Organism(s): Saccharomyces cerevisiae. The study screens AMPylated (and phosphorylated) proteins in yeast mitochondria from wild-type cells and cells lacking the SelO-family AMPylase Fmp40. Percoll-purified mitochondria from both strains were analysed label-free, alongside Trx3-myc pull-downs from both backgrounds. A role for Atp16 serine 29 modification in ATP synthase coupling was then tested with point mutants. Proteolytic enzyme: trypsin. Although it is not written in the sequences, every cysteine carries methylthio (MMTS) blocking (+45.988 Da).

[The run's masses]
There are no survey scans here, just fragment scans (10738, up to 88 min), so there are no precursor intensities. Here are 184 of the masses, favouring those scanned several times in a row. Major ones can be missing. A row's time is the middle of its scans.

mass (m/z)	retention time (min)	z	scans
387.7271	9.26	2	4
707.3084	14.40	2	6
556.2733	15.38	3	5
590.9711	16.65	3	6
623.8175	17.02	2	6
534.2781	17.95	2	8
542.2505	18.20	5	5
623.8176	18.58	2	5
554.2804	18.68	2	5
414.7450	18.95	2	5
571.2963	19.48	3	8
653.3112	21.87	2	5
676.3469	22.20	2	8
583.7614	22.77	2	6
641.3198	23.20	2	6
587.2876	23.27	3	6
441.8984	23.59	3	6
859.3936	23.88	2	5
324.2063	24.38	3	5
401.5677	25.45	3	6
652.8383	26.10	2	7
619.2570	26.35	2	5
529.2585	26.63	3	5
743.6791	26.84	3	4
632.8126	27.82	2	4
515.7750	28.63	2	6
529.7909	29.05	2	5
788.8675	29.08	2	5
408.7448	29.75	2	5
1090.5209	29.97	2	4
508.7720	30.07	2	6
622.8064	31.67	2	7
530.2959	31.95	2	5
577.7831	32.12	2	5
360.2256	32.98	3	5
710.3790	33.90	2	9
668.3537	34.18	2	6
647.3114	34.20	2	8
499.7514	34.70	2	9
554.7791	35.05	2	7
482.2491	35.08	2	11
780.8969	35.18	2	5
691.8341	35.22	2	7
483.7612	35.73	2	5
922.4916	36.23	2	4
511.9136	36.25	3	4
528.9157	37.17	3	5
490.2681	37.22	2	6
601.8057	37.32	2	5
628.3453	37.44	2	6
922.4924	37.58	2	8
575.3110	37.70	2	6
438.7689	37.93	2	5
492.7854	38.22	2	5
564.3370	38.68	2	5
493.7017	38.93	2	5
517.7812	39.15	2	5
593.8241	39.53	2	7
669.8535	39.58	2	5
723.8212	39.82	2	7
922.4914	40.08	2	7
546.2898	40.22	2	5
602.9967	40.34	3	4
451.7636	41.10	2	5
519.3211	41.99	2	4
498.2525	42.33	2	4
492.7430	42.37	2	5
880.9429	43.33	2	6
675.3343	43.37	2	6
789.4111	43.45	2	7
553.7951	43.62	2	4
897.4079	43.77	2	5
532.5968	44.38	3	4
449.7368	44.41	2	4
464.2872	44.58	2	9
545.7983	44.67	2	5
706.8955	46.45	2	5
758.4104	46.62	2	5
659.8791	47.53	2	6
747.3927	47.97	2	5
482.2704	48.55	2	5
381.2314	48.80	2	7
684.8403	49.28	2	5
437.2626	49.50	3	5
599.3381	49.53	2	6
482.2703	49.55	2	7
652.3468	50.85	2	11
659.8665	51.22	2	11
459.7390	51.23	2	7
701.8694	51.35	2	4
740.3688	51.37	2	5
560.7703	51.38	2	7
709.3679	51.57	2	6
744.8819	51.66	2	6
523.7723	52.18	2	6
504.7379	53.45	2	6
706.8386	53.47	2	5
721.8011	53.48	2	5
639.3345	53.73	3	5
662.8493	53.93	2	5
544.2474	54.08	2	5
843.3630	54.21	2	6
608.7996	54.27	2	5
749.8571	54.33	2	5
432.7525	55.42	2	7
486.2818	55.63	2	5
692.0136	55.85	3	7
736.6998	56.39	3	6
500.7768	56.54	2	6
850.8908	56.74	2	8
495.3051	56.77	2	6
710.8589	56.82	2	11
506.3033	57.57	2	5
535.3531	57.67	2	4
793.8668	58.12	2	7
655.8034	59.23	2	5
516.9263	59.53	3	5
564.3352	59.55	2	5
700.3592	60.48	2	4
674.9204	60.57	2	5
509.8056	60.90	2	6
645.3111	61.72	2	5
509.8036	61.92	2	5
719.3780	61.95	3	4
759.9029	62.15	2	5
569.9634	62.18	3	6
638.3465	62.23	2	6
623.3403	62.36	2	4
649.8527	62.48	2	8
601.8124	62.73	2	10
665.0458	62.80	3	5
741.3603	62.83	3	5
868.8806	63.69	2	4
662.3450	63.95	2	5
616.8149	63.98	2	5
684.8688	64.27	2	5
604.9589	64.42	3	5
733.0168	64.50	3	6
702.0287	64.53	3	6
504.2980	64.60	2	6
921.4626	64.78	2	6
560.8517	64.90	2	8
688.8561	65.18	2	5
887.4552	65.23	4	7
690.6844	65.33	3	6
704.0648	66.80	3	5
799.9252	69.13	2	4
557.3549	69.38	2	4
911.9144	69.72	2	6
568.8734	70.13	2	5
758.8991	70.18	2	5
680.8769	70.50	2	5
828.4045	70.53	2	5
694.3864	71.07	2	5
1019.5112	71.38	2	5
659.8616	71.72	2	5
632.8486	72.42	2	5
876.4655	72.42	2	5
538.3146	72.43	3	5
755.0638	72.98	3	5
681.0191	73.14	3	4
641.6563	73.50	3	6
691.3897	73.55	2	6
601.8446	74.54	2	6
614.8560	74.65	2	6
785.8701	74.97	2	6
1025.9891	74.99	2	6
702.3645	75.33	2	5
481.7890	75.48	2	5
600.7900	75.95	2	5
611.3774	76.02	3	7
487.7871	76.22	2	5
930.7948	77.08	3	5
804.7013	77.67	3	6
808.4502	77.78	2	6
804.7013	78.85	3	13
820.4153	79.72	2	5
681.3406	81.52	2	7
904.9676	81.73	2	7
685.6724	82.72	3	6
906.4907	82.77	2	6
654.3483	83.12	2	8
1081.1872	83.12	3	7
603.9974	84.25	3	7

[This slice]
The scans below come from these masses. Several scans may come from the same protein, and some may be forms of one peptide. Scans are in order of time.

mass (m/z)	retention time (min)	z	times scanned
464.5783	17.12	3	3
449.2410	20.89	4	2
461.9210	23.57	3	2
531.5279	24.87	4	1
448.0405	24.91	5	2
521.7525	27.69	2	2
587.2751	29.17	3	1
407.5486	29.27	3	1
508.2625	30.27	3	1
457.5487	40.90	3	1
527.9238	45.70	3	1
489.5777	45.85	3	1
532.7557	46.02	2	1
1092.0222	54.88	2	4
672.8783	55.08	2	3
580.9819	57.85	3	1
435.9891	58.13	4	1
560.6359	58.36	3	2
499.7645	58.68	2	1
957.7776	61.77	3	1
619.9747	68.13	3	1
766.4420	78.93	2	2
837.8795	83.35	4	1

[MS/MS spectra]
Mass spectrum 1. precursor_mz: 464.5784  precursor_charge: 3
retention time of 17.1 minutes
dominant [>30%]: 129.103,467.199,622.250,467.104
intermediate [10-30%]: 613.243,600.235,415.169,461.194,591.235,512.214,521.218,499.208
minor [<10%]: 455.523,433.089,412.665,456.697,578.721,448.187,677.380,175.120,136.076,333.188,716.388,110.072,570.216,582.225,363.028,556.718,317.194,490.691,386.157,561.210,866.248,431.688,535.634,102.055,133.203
Best hit: unidentified

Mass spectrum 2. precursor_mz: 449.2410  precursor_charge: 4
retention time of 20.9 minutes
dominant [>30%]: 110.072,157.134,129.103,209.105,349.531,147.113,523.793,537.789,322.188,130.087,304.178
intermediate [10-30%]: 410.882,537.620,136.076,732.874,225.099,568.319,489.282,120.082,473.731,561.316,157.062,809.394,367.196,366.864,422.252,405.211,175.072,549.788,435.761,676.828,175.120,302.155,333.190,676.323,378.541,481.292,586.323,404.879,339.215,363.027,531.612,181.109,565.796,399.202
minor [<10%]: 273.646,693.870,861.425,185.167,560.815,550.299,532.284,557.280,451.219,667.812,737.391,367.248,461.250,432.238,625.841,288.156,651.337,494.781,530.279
Best hit: AIHSHGAPFRPEYALK
Posterior probability: 90%
Marked peaks: imm. H (110.072) | imm. F (120.082) | y1-18 (129.103) | y1-17 (130.087) | imm. Y (136.076) | y1 (147.113) | a2 (157.134) | b5^2 (273.646) | b6^2 (302.155) | b3-18 (304.178) | b3 (322.188) | int(FRPE) (530.279) | b10^2 (537.789) | y9^2 (560.815) | b11^2 (586.323)

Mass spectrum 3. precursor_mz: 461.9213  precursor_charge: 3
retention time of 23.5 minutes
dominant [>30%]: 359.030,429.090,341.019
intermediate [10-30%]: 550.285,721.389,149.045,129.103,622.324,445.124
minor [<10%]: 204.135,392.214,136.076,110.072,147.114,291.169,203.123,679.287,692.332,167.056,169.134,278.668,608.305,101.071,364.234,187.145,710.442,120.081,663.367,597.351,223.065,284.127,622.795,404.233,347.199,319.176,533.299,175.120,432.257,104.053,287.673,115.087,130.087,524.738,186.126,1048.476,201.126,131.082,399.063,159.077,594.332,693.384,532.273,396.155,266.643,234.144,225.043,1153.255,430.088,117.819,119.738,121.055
Best hit: LLHEEVISATSGK
Posterior probability: 99%
Marked peaks: imm. H (110.072) | y1-18 (129.103) | y1-17 (130.087) | y1 (147.114) | y2-18 (186.126) | y2 (204.135) | y6-18^2 (266.643) | y3 (291.169) | b3 (364.234) | y4 (392.214) | int(HEE) (396.155) | y6-18 (532.273) | y6 (550.285) | b5 (622.324) | y7 (663.367) | b6 (721.389)

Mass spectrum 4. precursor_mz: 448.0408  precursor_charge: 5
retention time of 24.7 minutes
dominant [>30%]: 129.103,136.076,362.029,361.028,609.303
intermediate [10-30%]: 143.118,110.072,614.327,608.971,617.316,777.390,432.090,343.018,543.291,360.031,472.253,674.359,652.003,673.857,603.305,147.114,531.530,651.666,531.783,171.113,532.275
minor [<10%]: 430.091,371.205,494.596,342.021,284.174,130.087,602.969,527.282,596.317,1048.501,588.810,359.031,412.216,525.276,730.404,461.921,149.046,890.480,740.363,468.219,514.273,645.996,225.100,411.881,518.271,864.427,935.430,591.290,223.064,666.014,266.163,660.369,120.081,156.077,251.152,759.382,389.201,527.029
Best hit: IGLKPNDDDKLHLYAATSHK
Posterior probability: 99%
Marked peaks: imm. H (110.072) | y1-18 (129.103) | y1-17 (130.087) | imm. Y (136.076) | a2 (143.118) | y1 (147.114) | b2 (171.113) | y2-18 (266.163) | y2 (284.174) | y3 (371.205) | y7^2 (389.201) | y12^3 (461.921) | y4 (472.253) | y9^2 (514.273) | y5-18 (525.276) | y5 (543.291) | y6-18 (596.317) | y16^3 (608.971) | y16^3 iso1 (609.303) | y6 (614.327) | b12^2 (673.857) | b12^2 iso1 (674.359) | b13^2 (730.404) | y7-18 (759.382) | y7 (777.390) | y15^2 (864.427) | y8 (890.480)

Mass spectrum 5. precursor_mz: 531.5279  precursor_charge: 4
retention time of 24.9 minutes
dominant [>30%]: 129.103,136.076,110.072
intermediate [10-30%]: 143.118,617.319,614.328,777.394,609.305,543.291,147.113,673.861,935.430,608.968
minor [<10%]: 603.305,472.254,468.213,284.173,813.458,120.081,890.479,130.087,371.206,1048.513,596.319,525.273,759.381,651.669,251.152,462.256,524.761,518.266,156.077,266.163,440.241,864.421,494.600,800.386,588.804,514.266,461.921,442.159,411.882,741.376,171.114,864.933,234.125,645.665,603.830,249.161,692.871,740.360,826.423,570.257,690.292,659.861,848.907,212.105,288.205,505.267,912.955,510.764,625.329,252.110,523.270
Against scan 4, this peptide measures about 113.09 Da lighter. Recurring here: that scan's y5, y6, y7, y8, y9^2, y12^3, y15^2 and y16^3. Shifted by that mass, divided by the ion's charge: that scan's b12^2 to 617.319 (b11^2 here), b13^2 to 673.861 (b12^2 here).
Best hit: GLKPNDDDKLHLYAATSHK
Posterior probability: 99%
Marked peaks: imm. H (110.072) | y1-18 (129.103) | y1-17 (130.087) | imm. Y (136.076) | a2 (143.118) | y1 (147.113) | b2 (171.114) | int(PN) (212.105) | int(LH) (251.152) | y2-18 (266.163) | y2 (284.173) | y3 (371.206) | b11^3 (411.882) | int(PNDD) (442.159) | y12^3 (461.921) | y12^3 iso1 (462.256) | y4 (472.254) | y9-18^2 (505.267) | y9^2 (514.266) | y5 (543.291) | y6-18 (596.319) | y16^3 (608.968) | y16^3 iso1 (609.305) | y6 (614.328) | b11^2 (617.319) | b6 (625.329) | y17^3 (651.669) | b12^2 (673.861) | b7 (740.360) | y13-17^2 (741.376) | y7-18 (759.381) | y7 (777.394) | b15^2 (826.423) | y15^2 (864.421) | y8 (890.479) | y16^2 (912.955)

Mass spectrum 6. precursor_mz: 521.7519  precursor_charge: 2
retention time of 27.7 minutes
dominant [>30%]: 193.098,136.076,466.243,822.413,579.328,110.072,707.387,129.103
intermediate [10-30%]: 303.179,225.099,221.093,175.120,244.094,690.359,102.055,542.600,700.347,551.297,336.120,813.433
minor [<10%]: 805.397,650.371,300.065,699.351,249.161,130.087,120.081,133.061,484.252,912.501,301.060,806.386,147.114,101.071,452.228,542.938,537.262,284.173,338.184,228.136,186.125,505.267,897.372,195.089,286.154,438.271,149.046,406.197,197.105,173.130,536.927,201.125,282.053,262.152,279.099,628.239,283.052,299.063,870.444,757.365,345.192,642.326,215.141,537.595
Best hit: GYDQLYGAR
Posterior probability: 99%
Marked peaks: imm. Q (101.071) | imm. Y (136.076) | y1 (175.120) | a2 (193.098) | b2 (221.093) | int(DQ) (244.094) | int(YD) (279.099) | y3-17 (286.154) | y3 (303.179) | b3 (336.120) | y4 (466.243) | y5 (579.328) | y6-17 (690.359) | y6 (707.387) | y7 (822.413)

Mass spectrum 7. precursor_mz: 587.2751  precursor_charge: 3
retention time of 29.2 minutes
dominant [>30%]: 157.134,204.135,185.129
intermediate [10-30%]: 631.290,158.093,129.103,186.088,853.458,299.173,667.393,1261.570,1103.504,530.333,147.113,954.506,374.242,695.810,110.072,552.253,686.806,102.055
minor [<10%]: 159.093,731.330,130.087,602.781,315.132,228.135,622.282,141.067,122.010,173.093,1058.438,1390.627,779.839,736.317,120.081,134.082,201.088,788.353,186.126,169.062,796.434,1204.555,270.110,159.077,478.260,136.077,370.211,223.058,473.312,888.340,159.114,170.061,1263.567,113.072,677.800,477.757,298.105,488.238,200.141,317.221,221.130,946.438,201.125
Best hit: ALNAEGTCTGEHGVGIGK
Posterior probability: 99%
Marked peaks: imm. E (102.055) | imm. H (110.072) | y1-18 (129.103) | y1-17 (130.087) | int(GT-18) (141.067) | y1 (147.113) | a2 (157.134) | int(NA-28) (158.093) | int(GT) (159.077) | y3^2 (159.114) | int(AE-28) (173.093) | b2 (185.129) | int(NA) (186.088) | y2-18 (186.126) | int(LN-28) (200.141) | int(AE) (201.088) | y2 (204.135) | int(LN) (228.135) | b3 (299.173) | int(NAE) (315.132) | y3 (317.221) | b4 (370.211) | y4 (374.242) | y5 (473.312) | y10^2 (477.757) | y10^2 iso1 (478.260) | y6 (530.333) | y11^2 (552.253) | y12^2 (602.781) | y13-18^2 (622.282) | y13^2 (631.290) | y7 (667.393) | y14-18^2 (686.806) | y14^2 (695.810) | y15^2 (731.330) | y16-17^2 (779.839) | y16^2 (788.353) | y8 (796.434) | y9 (853.458) | y10 (954.506) | y11 (1103.504) | y12 (1204.555) | y13 (1261.570) | y14 (1390.627)

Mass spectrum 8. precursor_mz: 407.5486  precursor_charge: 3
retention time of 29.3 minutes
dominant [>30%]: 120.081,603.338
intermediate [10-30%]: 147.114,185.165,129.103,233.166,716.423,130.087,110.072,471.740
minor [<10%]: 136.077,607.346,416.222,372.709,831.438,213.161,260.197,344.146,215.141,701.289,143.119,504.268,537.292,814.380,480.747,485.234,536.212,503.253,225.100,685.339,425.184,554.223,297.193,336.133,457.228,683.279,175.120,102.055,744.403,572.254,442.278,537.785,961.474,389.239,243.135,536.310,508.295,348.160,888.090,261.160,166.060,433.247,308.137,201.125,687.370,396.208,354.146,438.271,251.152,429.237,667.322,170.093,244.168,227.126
Best hit: FIESHAEFIK
Posterior probability: 99%
Marked peaks: imm. E (102.055) | imm. H (110.072) | imm. F (120.081) | y1-18 (129.103) | y1-17 (130.087) | y1 (147.114) | int(IE-28) (215.141) | int(SH) (225.100) | a2 (233.166) | int(IE) (243.135) | y2 (260.197) | b2 (261.160) | y6^2 (372.709) | y7^2 (416.222) | y8-18^2 (471.740) | y8^2 (480.747) | y4 (536.310) | y9^2 (537.292) | y5 (607.346) | b6-18 (667.322) | b6 (685.339) | y6 (744.403) | b7 (814.380) | y7 (831.438)
Probable co-eluting peptide: VLVDEIK/2 at m/z 408.25, with b2 (213.161) | y3 (389.239) | y4 (504.268) | y5 (603.338) | y6 (716.423)

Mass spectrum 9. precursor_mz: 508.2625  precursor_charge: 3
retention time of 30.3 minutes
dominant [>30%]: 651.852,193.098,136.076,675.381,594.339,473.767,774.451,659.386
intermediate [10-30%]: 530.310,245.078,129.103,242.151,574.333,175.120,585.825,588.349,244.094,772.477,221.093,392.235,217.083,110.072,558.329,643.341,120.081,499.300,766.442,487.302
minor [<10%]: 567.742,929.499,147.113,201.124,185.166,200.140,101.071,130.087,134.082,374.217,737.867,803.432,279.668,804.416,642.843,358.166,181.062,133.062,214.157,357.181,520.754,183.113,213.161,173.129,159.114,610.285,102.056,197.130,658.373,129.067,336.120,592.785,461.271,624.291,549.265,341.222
Compared with scan 6, this peptide measures about 480.28 Da heavier. The peaks in common include that scan's b2, b3 and y1.
Best hit: GYDQLYGARPLNR
Posterior probability: 99%
Marked peaks: imm. Q (101.071) | int(GA) (129.067) | imm. Y (136.076) | y1 (175.120) | a2 (193.098) | int(QL-28) (214.157) | b2 (221.093) | int(QL) (242.151) | int(DQ) (244.094) | b3 (336.120) | int(DQL) (357.181) | y7^2 (392.235) | y8^2 (473.767) | y4 (499.300) | y9^2 (530.310) | y10-17^2 (585.825) | y10^2 (594.339) | y11-18^2 (642.843) | y11-17^2 (643.341) | y11^2 (651.852) | y7-17 (766.442) | y8-17 (929.499)
Probable co-eluting peptide: DELATLQAR/2 at m/z 508.77, with b2 (245.078) | y3 (374.217) | y4 (487.302) | y5 (588.349) | y6 (659.386)

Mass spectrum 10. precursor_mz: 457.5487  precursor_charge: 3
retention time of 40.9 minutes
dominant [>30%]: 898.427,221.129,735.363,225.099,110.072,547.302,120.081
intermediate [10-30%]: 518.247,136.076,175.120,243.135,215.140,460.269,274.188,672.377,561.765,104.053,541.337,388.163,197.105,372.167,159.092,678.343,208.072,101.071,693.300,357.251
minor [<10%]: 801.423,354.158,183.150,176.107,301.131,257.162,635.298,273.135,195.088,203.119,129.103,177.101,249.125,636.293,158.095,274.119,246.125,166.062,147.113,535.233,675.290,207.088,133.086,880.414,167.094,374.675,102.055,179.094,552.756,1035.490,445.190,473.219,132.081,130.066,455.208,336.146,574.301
Best hit: no reliable match

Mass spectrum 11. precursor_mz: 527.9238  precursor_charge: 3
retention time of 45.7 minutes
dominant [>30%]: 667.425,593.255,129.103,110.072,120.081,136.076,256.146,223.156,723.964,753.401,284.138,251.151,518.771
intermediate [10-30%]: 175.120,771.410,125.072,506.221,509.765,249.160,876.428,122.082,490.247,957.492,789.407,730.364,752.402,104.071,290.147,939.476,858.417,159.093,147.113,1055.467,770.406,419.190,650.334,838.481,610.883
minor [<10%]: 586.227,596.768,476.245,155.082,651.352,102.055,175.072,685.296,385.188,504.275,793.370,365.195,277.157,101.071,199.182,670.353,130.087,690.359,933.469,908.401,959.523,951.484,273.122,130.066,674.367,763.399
Best hit: YIIHFDSISSEDR
Posterior probability: 99%
Marked peaks: imm. E (102.055) | imm. H (110.072) | imm. F (120.081) | imm. Y (136.076) | y1 (175.120) | a2 (249.160) | y2-17 (273.122) | b2 (277.157) | y2 (290.147) | y3 (419.190) | y4 (506.221) | y5 (593.255) | y10^2 (596.768) | b5 (674.367) | y7 (793.370) | b7-18 (858.417) | b7 (876.428) | y8 (908.401) | y9 (1055.467)

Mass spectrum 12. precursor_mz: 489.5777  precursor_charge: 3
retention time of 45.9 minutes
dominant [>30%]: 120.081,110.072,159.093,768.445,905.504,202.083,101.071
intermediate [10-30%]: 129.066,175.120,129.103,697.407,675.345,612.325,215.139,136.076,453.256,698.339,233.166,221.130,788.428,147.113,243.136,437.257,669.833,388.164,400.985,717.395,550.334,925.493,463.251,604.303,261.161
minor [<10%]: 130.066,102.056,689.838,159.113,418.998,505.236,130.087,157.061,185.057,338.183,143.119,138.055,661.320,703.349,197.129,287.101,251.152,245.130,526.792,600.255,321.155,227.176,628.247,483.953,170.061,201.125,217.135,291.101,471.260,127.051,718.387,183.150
Best hit: AGDGNFHAFIVYR
Posterior probability: 99%
Marked peaks: a2 (101.071) | imm. H (110.072) | imm. F (120.081) | b2 (129.066) | imm. Y (136.076) | y1 (175.120) | int(FI-28) (233.166) | int(FI) (261.161) | int(DGN) (287.101) | y2-17 (321.155) | y2 (338.183) | y3 (437.257) | y7^2 (453.256) | y8^2 (526.792) | y4 (550.334) | y10^2 (612.325) | y11-17^2 (661.320) | y11^2 (669.833) | y12-17^2 (689.838) | y5 (697.407) | y12^2 (698.339) | y6 (768.445) | y7 (905.504)

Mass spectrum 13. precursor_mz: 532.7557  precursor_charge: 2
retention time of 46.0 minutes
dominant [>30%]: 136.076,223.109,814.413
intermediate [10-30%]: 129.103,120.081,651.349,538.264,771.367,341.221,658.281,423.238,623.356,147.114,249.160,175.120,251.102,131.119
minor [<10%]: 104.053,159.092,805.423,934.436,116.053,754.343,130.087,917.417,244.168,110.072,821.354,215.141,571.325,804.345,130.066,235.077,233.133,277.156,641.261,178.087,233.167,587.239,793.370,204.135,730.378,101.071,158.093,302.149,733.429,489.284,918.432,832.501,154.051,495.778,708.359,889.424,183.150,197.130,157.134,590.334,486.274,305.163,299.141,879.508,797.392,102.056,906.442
Best hit: SYYLDTFR
Posterior probability: 99%
Marked peaks: imm. F (120.081) | imm. Y (136.076) | y1-17 (158.093) | y1 (175.120) | a2 (223.109) | int(YL-28) (249.160) | b2 (251.102) | int(YL) (277.156) | y2-17 (305.163) | y3 (423.238) | y4 (538.264) | y5 (651.349) | y6-17 (797.392) | y6 (814.413)

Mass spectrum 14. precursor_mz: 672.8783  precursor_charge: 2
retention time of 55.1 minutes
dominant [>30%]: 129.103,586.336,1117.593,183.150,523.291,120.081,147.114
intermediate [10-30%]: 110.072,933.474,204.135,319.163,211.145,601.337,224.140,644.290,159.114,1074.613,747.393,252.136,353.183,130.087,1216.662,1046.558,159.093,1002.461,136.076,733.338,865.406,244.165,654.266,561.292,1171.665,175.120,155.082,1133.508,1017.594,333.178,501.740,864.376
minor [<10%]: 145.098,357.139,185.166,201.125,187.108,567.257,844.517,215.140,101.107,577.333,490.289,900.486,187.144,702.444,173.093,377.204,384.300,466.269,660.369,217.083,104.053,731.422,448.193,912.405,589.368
Best hit: KVALWSVLDADK
Posterior probability: 99%
Marked peaks: a1 (101.107) | y1-18 (129.103) | y1-17 (130.087) | y1 (147.114) | imm. W (159.093) | b2-17 (211.145) | y3 (333.178) | y5 (561.292) | y7 (747.393) | y8 (933.474) | y9 (1046.558) | y10 (1117.593) | y11 (1216.662)

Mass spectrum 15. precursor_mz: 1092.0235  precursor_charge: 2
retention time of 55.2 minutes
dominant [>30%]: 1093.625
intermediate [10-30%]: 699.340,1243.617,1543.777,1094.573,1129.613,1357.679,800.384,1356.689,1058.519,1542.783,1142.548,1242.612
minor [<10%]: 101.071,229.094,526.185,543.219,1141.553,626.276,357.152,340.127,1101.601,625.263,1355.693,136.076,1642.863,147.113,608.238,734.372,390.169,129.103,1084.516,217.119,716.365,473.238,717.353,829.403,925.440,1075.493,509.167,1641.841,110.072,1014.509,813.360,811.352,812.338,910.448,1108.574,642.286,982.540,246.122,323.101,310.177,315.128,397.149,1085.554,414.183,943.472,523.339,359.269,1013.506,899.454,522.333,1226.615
Best hit: NNQGEVWITGANVTPEYYK
Posterior probability: 99%
Marked peaks: imm. Q (101.071) | y1-18 (129.103) | imm. Y (136.076) | y1 (147.113) | b2 (229.094) | y2 (310.177) | int(QGE) (315.128) | b3-17 (340.127) | b3 (357.152) | int(PEY) (390.169) | b4-17 (397.149) | y3 (473.238) | b5-17 (526.185) | b5 (543.219) | b6-17 (625.263) | b6 (642.286) | y5 (699.340) | y6 (800.384) | y7 (899.454) | y8 (1013.506) | y10 (1141.553) | y11 (1242.612) | y12 (1355.693)

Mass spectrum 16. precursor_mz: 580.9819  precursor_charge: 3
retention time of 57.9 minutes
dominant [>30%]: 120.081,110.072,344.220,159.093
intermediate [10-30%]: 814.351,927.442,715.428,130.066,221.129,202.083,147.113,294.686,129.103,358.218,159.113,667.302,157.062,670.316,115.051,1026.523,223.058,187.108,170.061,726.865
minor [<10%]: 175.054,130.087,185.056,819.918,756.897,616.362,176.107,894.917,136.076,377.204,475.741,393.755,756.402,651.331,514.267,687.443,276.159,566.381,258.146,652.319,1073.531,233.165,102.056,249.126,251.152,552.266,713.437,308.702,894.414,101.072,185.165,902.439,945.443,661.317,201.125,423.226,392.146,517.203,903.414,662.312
Best hit: RKPYAVVLFDEFEK
Posterior probability: 99%
Marked peaks: imm. E (102.056) | imm. F (120.081) | y1-18 (129.103) | y2-17^2 (130.066) | y1-17 (130.087) | imm. Y (136.076) | y1 (147.113) | y2-18 (258.146) | y2 (276.159) | b6^2 (358.218) | int(FDE) (392.146) | y3 (423.226) | y4 (552.266) | b5 (616.362) | y5 (667.302) | b6 (715.428) | y6 (814.351) | y7 (927.442) | y8 (1026.523)

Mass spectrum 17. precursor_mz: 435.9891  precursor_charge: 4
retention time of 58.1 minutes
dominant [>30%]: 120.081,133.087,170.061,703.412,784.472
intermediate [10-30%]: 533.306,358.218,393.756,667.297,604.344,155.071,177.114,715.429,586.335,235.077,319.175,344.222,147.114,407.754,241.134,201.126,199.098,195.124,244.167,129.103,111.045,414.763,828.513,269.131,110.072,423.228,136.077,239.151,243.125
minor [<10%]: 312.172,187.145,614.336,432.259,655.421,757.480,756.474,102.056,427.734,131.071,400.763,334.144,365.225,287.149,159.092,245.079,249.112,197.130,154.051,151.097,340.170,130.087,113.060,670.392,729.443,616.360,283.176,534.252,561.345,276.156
The same neutral mass as scan 16, at another charge and at about the same time. Recurring here: that scan's b5, b6, b6^2, y1, y2, y3 and y5.
Best hit: RKPYAVVLFDEFEK
Posterior probability: 99%
Marked peaks: imm. E (102.056) | imm. F (120.081) | y1-18 (129.103) | y1-17 (130.087) | imm. Y (136.077) | y1 (147.114) | b6^3 (239.151) | y2 (276.156) | b6^2 (358.218) | b7^2 (407.754) | y3 (423.228) | y4-18 (534.252) | b10-18^2 (586.335) | b5 (616.360) | y5 (667.297) | b6 (715.429)

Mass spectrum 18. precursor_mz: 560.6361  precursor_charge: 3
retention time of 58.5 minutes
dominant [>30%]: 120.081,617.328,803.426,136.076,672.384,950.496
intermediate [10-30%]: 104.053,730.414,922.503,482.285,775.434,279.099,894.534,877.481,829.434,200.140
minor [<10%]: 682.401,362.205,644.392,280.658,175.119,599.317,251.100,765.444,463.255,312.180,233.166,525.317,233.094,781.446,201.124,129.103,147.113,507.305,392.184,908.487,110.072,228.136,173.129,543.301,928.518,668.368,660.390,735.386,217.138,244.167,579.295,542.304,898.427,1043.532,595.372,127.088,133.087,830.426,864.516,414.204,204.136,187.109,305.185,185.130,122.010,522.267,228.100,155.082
Best hit: RPIASFMFLGPTGTGK
Posterior probability: 99%
Marked peaks: imm. M (104.053) | imm. F (120.081) | int(GP-28) (127.088) | y1-18 (129.103) | y1 (147.113) | int(GP) (155.082) | b3-18^2 (175.119) | int(IA) (185.130) | y2-17 (187.109) | y2 (204.136) | y6^2 (280.658) | y3 (305.185) | y4 (362.205) | y5 (463.255) | b5-18 (507.305) | b5 (525.317) | y7-18 (599.317) | y7 (617.328) | a6 (644.392) | b6 (672.384) | y8 (730.414) | a7 (775.434) | b7 (803.426) | y9 (877.481) | a8 (922.503) | b8 (950.496)

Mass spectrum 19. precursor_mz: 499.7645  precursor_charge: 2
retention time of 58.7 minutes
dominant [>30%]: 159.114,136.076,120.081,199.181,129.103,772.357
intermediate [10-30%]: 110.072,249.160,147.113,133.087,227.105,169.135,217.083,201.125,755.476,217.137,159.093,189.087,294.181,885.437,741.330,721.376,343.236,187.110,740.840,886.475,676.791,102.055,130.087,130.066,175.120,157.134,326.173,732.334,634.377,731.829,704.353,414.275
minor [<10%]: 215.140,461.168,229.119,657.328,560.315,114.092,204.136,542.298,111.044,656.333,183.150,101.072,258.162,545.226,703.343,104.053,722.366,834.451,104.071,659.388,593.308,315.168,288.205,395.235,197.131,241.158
Best hit: LLDDFTFK
Posterior probability: 99%
Marked peaks: imm. F (120.081) | y1-18 (129.103) | y1-17 (130.087) | y1 (147.113) | a2 (199.181) | y2 (294.181) | y3 (395.235) | y4 (542.298) | y5 (657.328) | y6 (772.357) | y7 (885.437)

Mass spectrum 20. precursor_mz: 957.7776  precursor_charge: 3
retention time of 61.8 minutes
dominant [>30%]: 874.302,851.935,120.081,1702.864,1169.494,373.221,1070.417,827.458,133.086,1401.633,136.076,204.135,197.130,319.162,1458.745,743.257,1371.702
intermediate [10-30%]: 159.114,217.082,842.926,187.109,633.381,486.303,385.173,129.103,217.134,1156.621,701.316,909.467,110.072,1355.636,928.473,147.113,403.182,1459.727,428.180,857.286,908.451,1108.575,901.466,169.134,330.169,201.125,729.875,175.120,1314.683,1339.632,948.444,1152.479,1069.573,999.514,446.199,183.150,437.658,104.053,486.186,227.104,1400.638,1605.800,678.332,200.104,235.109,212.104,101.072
Best hit: ICHDNNMPVVPFSGGTSLEGHFLPTR
Posterior probability: 90%
Marked peaks: imm. M (104.053) | imm. H (110.072) | imm. F (120.081) | int(PV-28) (169.134) | y1 (175.120) | int(PV) (197.130) | int(SL) (201.125) | int(FS) (235.109) | int(SLE) (330.169) | y3 (373.221) | b7^2 (437.658) | b8^2 (486.186) | y4 (486.303) | y5 (633.381) | y14^2 (729.875) | b6 (743.257) | y7 (827.458) | y16-18^2 (842.926) | y16^2 (851.935) | b7-17 (857.286) | b7 (874.302) | y17^2 (901.466) | y19^2 (999.514) | y9 (1069.573) | b9 (1070.417) | b10-17 (1152.479) | y10 (1156.621) | b10 (1169.494) | y12 (1314.683) | y13 (1371.702) | y14 (1458.745) | y15 (1605.800) | y16 (1702.864)

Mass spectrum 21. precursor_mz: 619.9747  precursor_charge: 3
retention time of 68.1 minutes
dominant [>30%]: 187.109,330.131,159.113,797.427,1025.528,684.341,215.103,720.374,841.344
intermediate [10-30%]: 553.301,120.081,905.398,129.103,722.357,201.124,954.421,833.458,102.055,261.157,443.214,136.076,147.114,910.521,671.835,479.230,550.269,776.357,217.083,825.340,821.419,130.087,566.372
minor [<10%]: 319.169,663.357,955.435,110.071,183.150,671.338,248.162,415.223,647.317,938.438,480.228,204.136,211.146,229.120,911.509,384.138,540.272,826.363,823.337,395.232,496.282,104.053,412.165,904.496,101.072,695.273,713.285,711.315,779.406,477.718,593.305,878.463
Best hit: DMHPMTQLAIGLASMNK
Posterior probability: 99%
Marked peaks: imm. Q (101.072) | imm. M (104.053) | imm. H (110.071) | y1-18 (129.103) | y1-17 (130.087) | y1 (147.114) | y2 (261.157) | b3 (384.138) | b7-18^2 (412.165) | b8^2 (477.718) | y4 (479.230) | y5 (550.269) | y6 (663.357) | b6-18 (695.273) | b6 (713.285) | y7 (720.374) | y15-18^2 (797.427) | b7-18 (823.337) | y8 (833.458) | b7 (841.344) | y9 (904.496) | b8 (954.421)
Probable co-eluting peptide: DVDILMGTFTK/2 at m/z 620.32, with b2 (215.103) | y2 (248.162) | b3 (330.131) | y3 (395.232) | b4 (443.214) | y4 (496.282) | y5 (553.301) | y6 (684.341)

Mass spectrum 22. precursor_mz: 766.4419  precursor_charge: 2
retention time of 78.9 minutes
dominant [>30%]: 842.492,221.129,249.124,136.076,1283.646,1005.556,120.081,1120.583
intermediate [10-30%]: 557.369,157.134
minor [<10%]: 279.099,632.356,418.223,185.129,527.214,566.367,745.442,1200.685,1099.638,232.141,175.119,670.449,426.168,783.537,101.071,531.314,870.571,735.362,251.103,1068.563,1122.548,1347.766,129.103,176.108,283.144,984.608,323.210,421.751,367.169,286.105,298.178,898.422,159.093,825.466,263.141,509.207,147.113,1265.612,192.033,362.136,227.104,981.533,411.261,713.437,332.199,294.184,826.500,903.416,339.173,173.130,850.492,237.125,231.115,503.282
Best hit: AIFTDNSLLPSLIK
Posterior probability: 99%
Marked peaks: imm. F (120.081) | y1-18 (129.103) | y1 (147.113) | a2 (157.134) | b2 (185.129) | b3 (332.199) | y5 (557.369) | y6 (670.449) | y7 (783.537) | y8 (870.571) | y9 (984.608) | y10 (1099.638) | y11 (1200.685) | y12 (1347.766)

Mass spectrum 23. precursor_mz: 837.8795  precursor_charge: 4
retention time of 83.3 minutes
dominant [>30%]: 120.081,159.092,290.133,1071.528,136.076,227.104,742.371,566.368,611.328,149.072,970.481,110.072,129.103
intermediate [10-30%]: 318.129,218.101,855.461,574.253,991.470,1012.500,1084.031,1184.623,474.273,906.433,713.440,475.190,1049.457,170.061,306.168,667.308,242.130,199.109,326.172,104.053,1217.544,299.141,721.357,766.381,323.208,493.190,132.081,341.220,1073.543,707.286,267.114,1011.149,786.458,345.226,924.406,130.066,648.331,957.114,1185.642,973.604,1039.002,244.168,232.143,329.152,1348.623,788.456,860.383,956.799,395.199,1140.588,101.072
Best hit: WMYYELSHYHYNSFDQLTDIMHEIGR
Posterior probability: 90%
Marked peaks: imm. Q (101.072) | imm. M (104.053) | imm. H (110.072) | imm. F (120.081) | imm. Y (136.076) | imm. W (159.092) | y2 (232.143) | a2 (290.133) | y5^2 (306.168) | b2 (318.129) | y3 (345.226) | y4 (474.273) | y5 (611.328) | y11-17^2 (648.331) | y6 (742.371) | y7 (855.461) | y8 (970.481) | y9 (1071.528) | y10 (1184.623)

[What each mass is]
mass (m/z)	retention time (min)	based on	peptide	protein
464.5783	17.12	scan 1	unknown	-
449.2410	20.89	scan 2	AIHSHGAPFRPEYALK	PET112
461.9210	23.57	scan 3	LLHEEVISATSGK	PET112
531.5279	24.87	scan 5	GLKPNDDDKLHLYAATSHK	FAA1
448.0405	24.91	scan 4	IGLKPNDDDKLHLYAATSHK	FAA1
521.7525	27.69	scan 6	GYDQLYGAR	HSP78
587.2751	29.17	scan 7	ALNAEGTCTGEHGVGIGK	DLD1
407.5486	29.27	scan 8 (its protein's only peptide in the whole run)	FIESHAEFIK	RPM2 (rests on one peptide)
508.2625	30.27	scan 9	GYDQLYGARPLNR	HSP78
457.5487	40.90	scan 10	unknown	-
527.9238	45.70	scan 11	YIIHFDSISSEDR	FAA1
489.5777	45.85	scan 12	AGDGNFHAFIVYR	DLD1
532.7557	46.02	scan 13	SYYLDTFR	PET112
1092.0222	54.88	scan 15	NNQGEVWITGANVTPEYYK	FAA1
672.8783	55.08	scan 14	KVALWSVLDADK	DLD1
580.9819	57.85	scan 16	RKPYAVVLFDEFEK	HSP78
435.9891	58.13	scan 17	RKPYAVVLFDEFEK	HSP78
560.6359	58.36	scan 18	RPIASFMFLGPTGTGK	HSP78
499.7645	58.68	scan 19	LLDDFTFK	PEX6
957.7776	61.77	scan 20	ICHDNNMPVVPFSGGTSLEGHFLPTR	DLD1
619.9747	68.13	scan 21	DMHPMTQLAIGLASMNK	CIT3
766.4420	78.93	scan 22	AIFTDNSLLPSLIK	FAA1
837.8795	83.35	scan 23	WMYYELSHYHYNSFDQLTDIMHEIGR	FAA1

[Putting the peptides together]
- Scans 2, 3 and 13: 3 peptides of Glutamyl-tRNA(Gln) amidotransferase subunit B, mitochondrial (PET112, P33893). These scans cover residues 15-30, 366-373 and 425-437 of its 541 residues.
- Scans 4, 5, 11, 15, 22 and 23: 6 peptides of Long-chain-fatty-acid--CoA ligase 1 (FAA1, P30624). These scans cover residues 89-114, 119-138, 176-189, 199-211 and 501-519 of its 700 residues.
- Scans 6, 9, 16, 17 and 18: 4 peptides of Heat shock protein 78, mitochondrial (HSP78, P33416). These scans cover residues 532-547, 604-617 and 747-759 of its 811 residues.
- Scans 7, 12, 14 and 20: 4 peptides of D-lactate dehydrogenase [cytochrome] 1, mitochondrial (DLD1, P32891). These scans cover residues 169-194, 437-448, 492-504 and 523-540 of its 587 residues.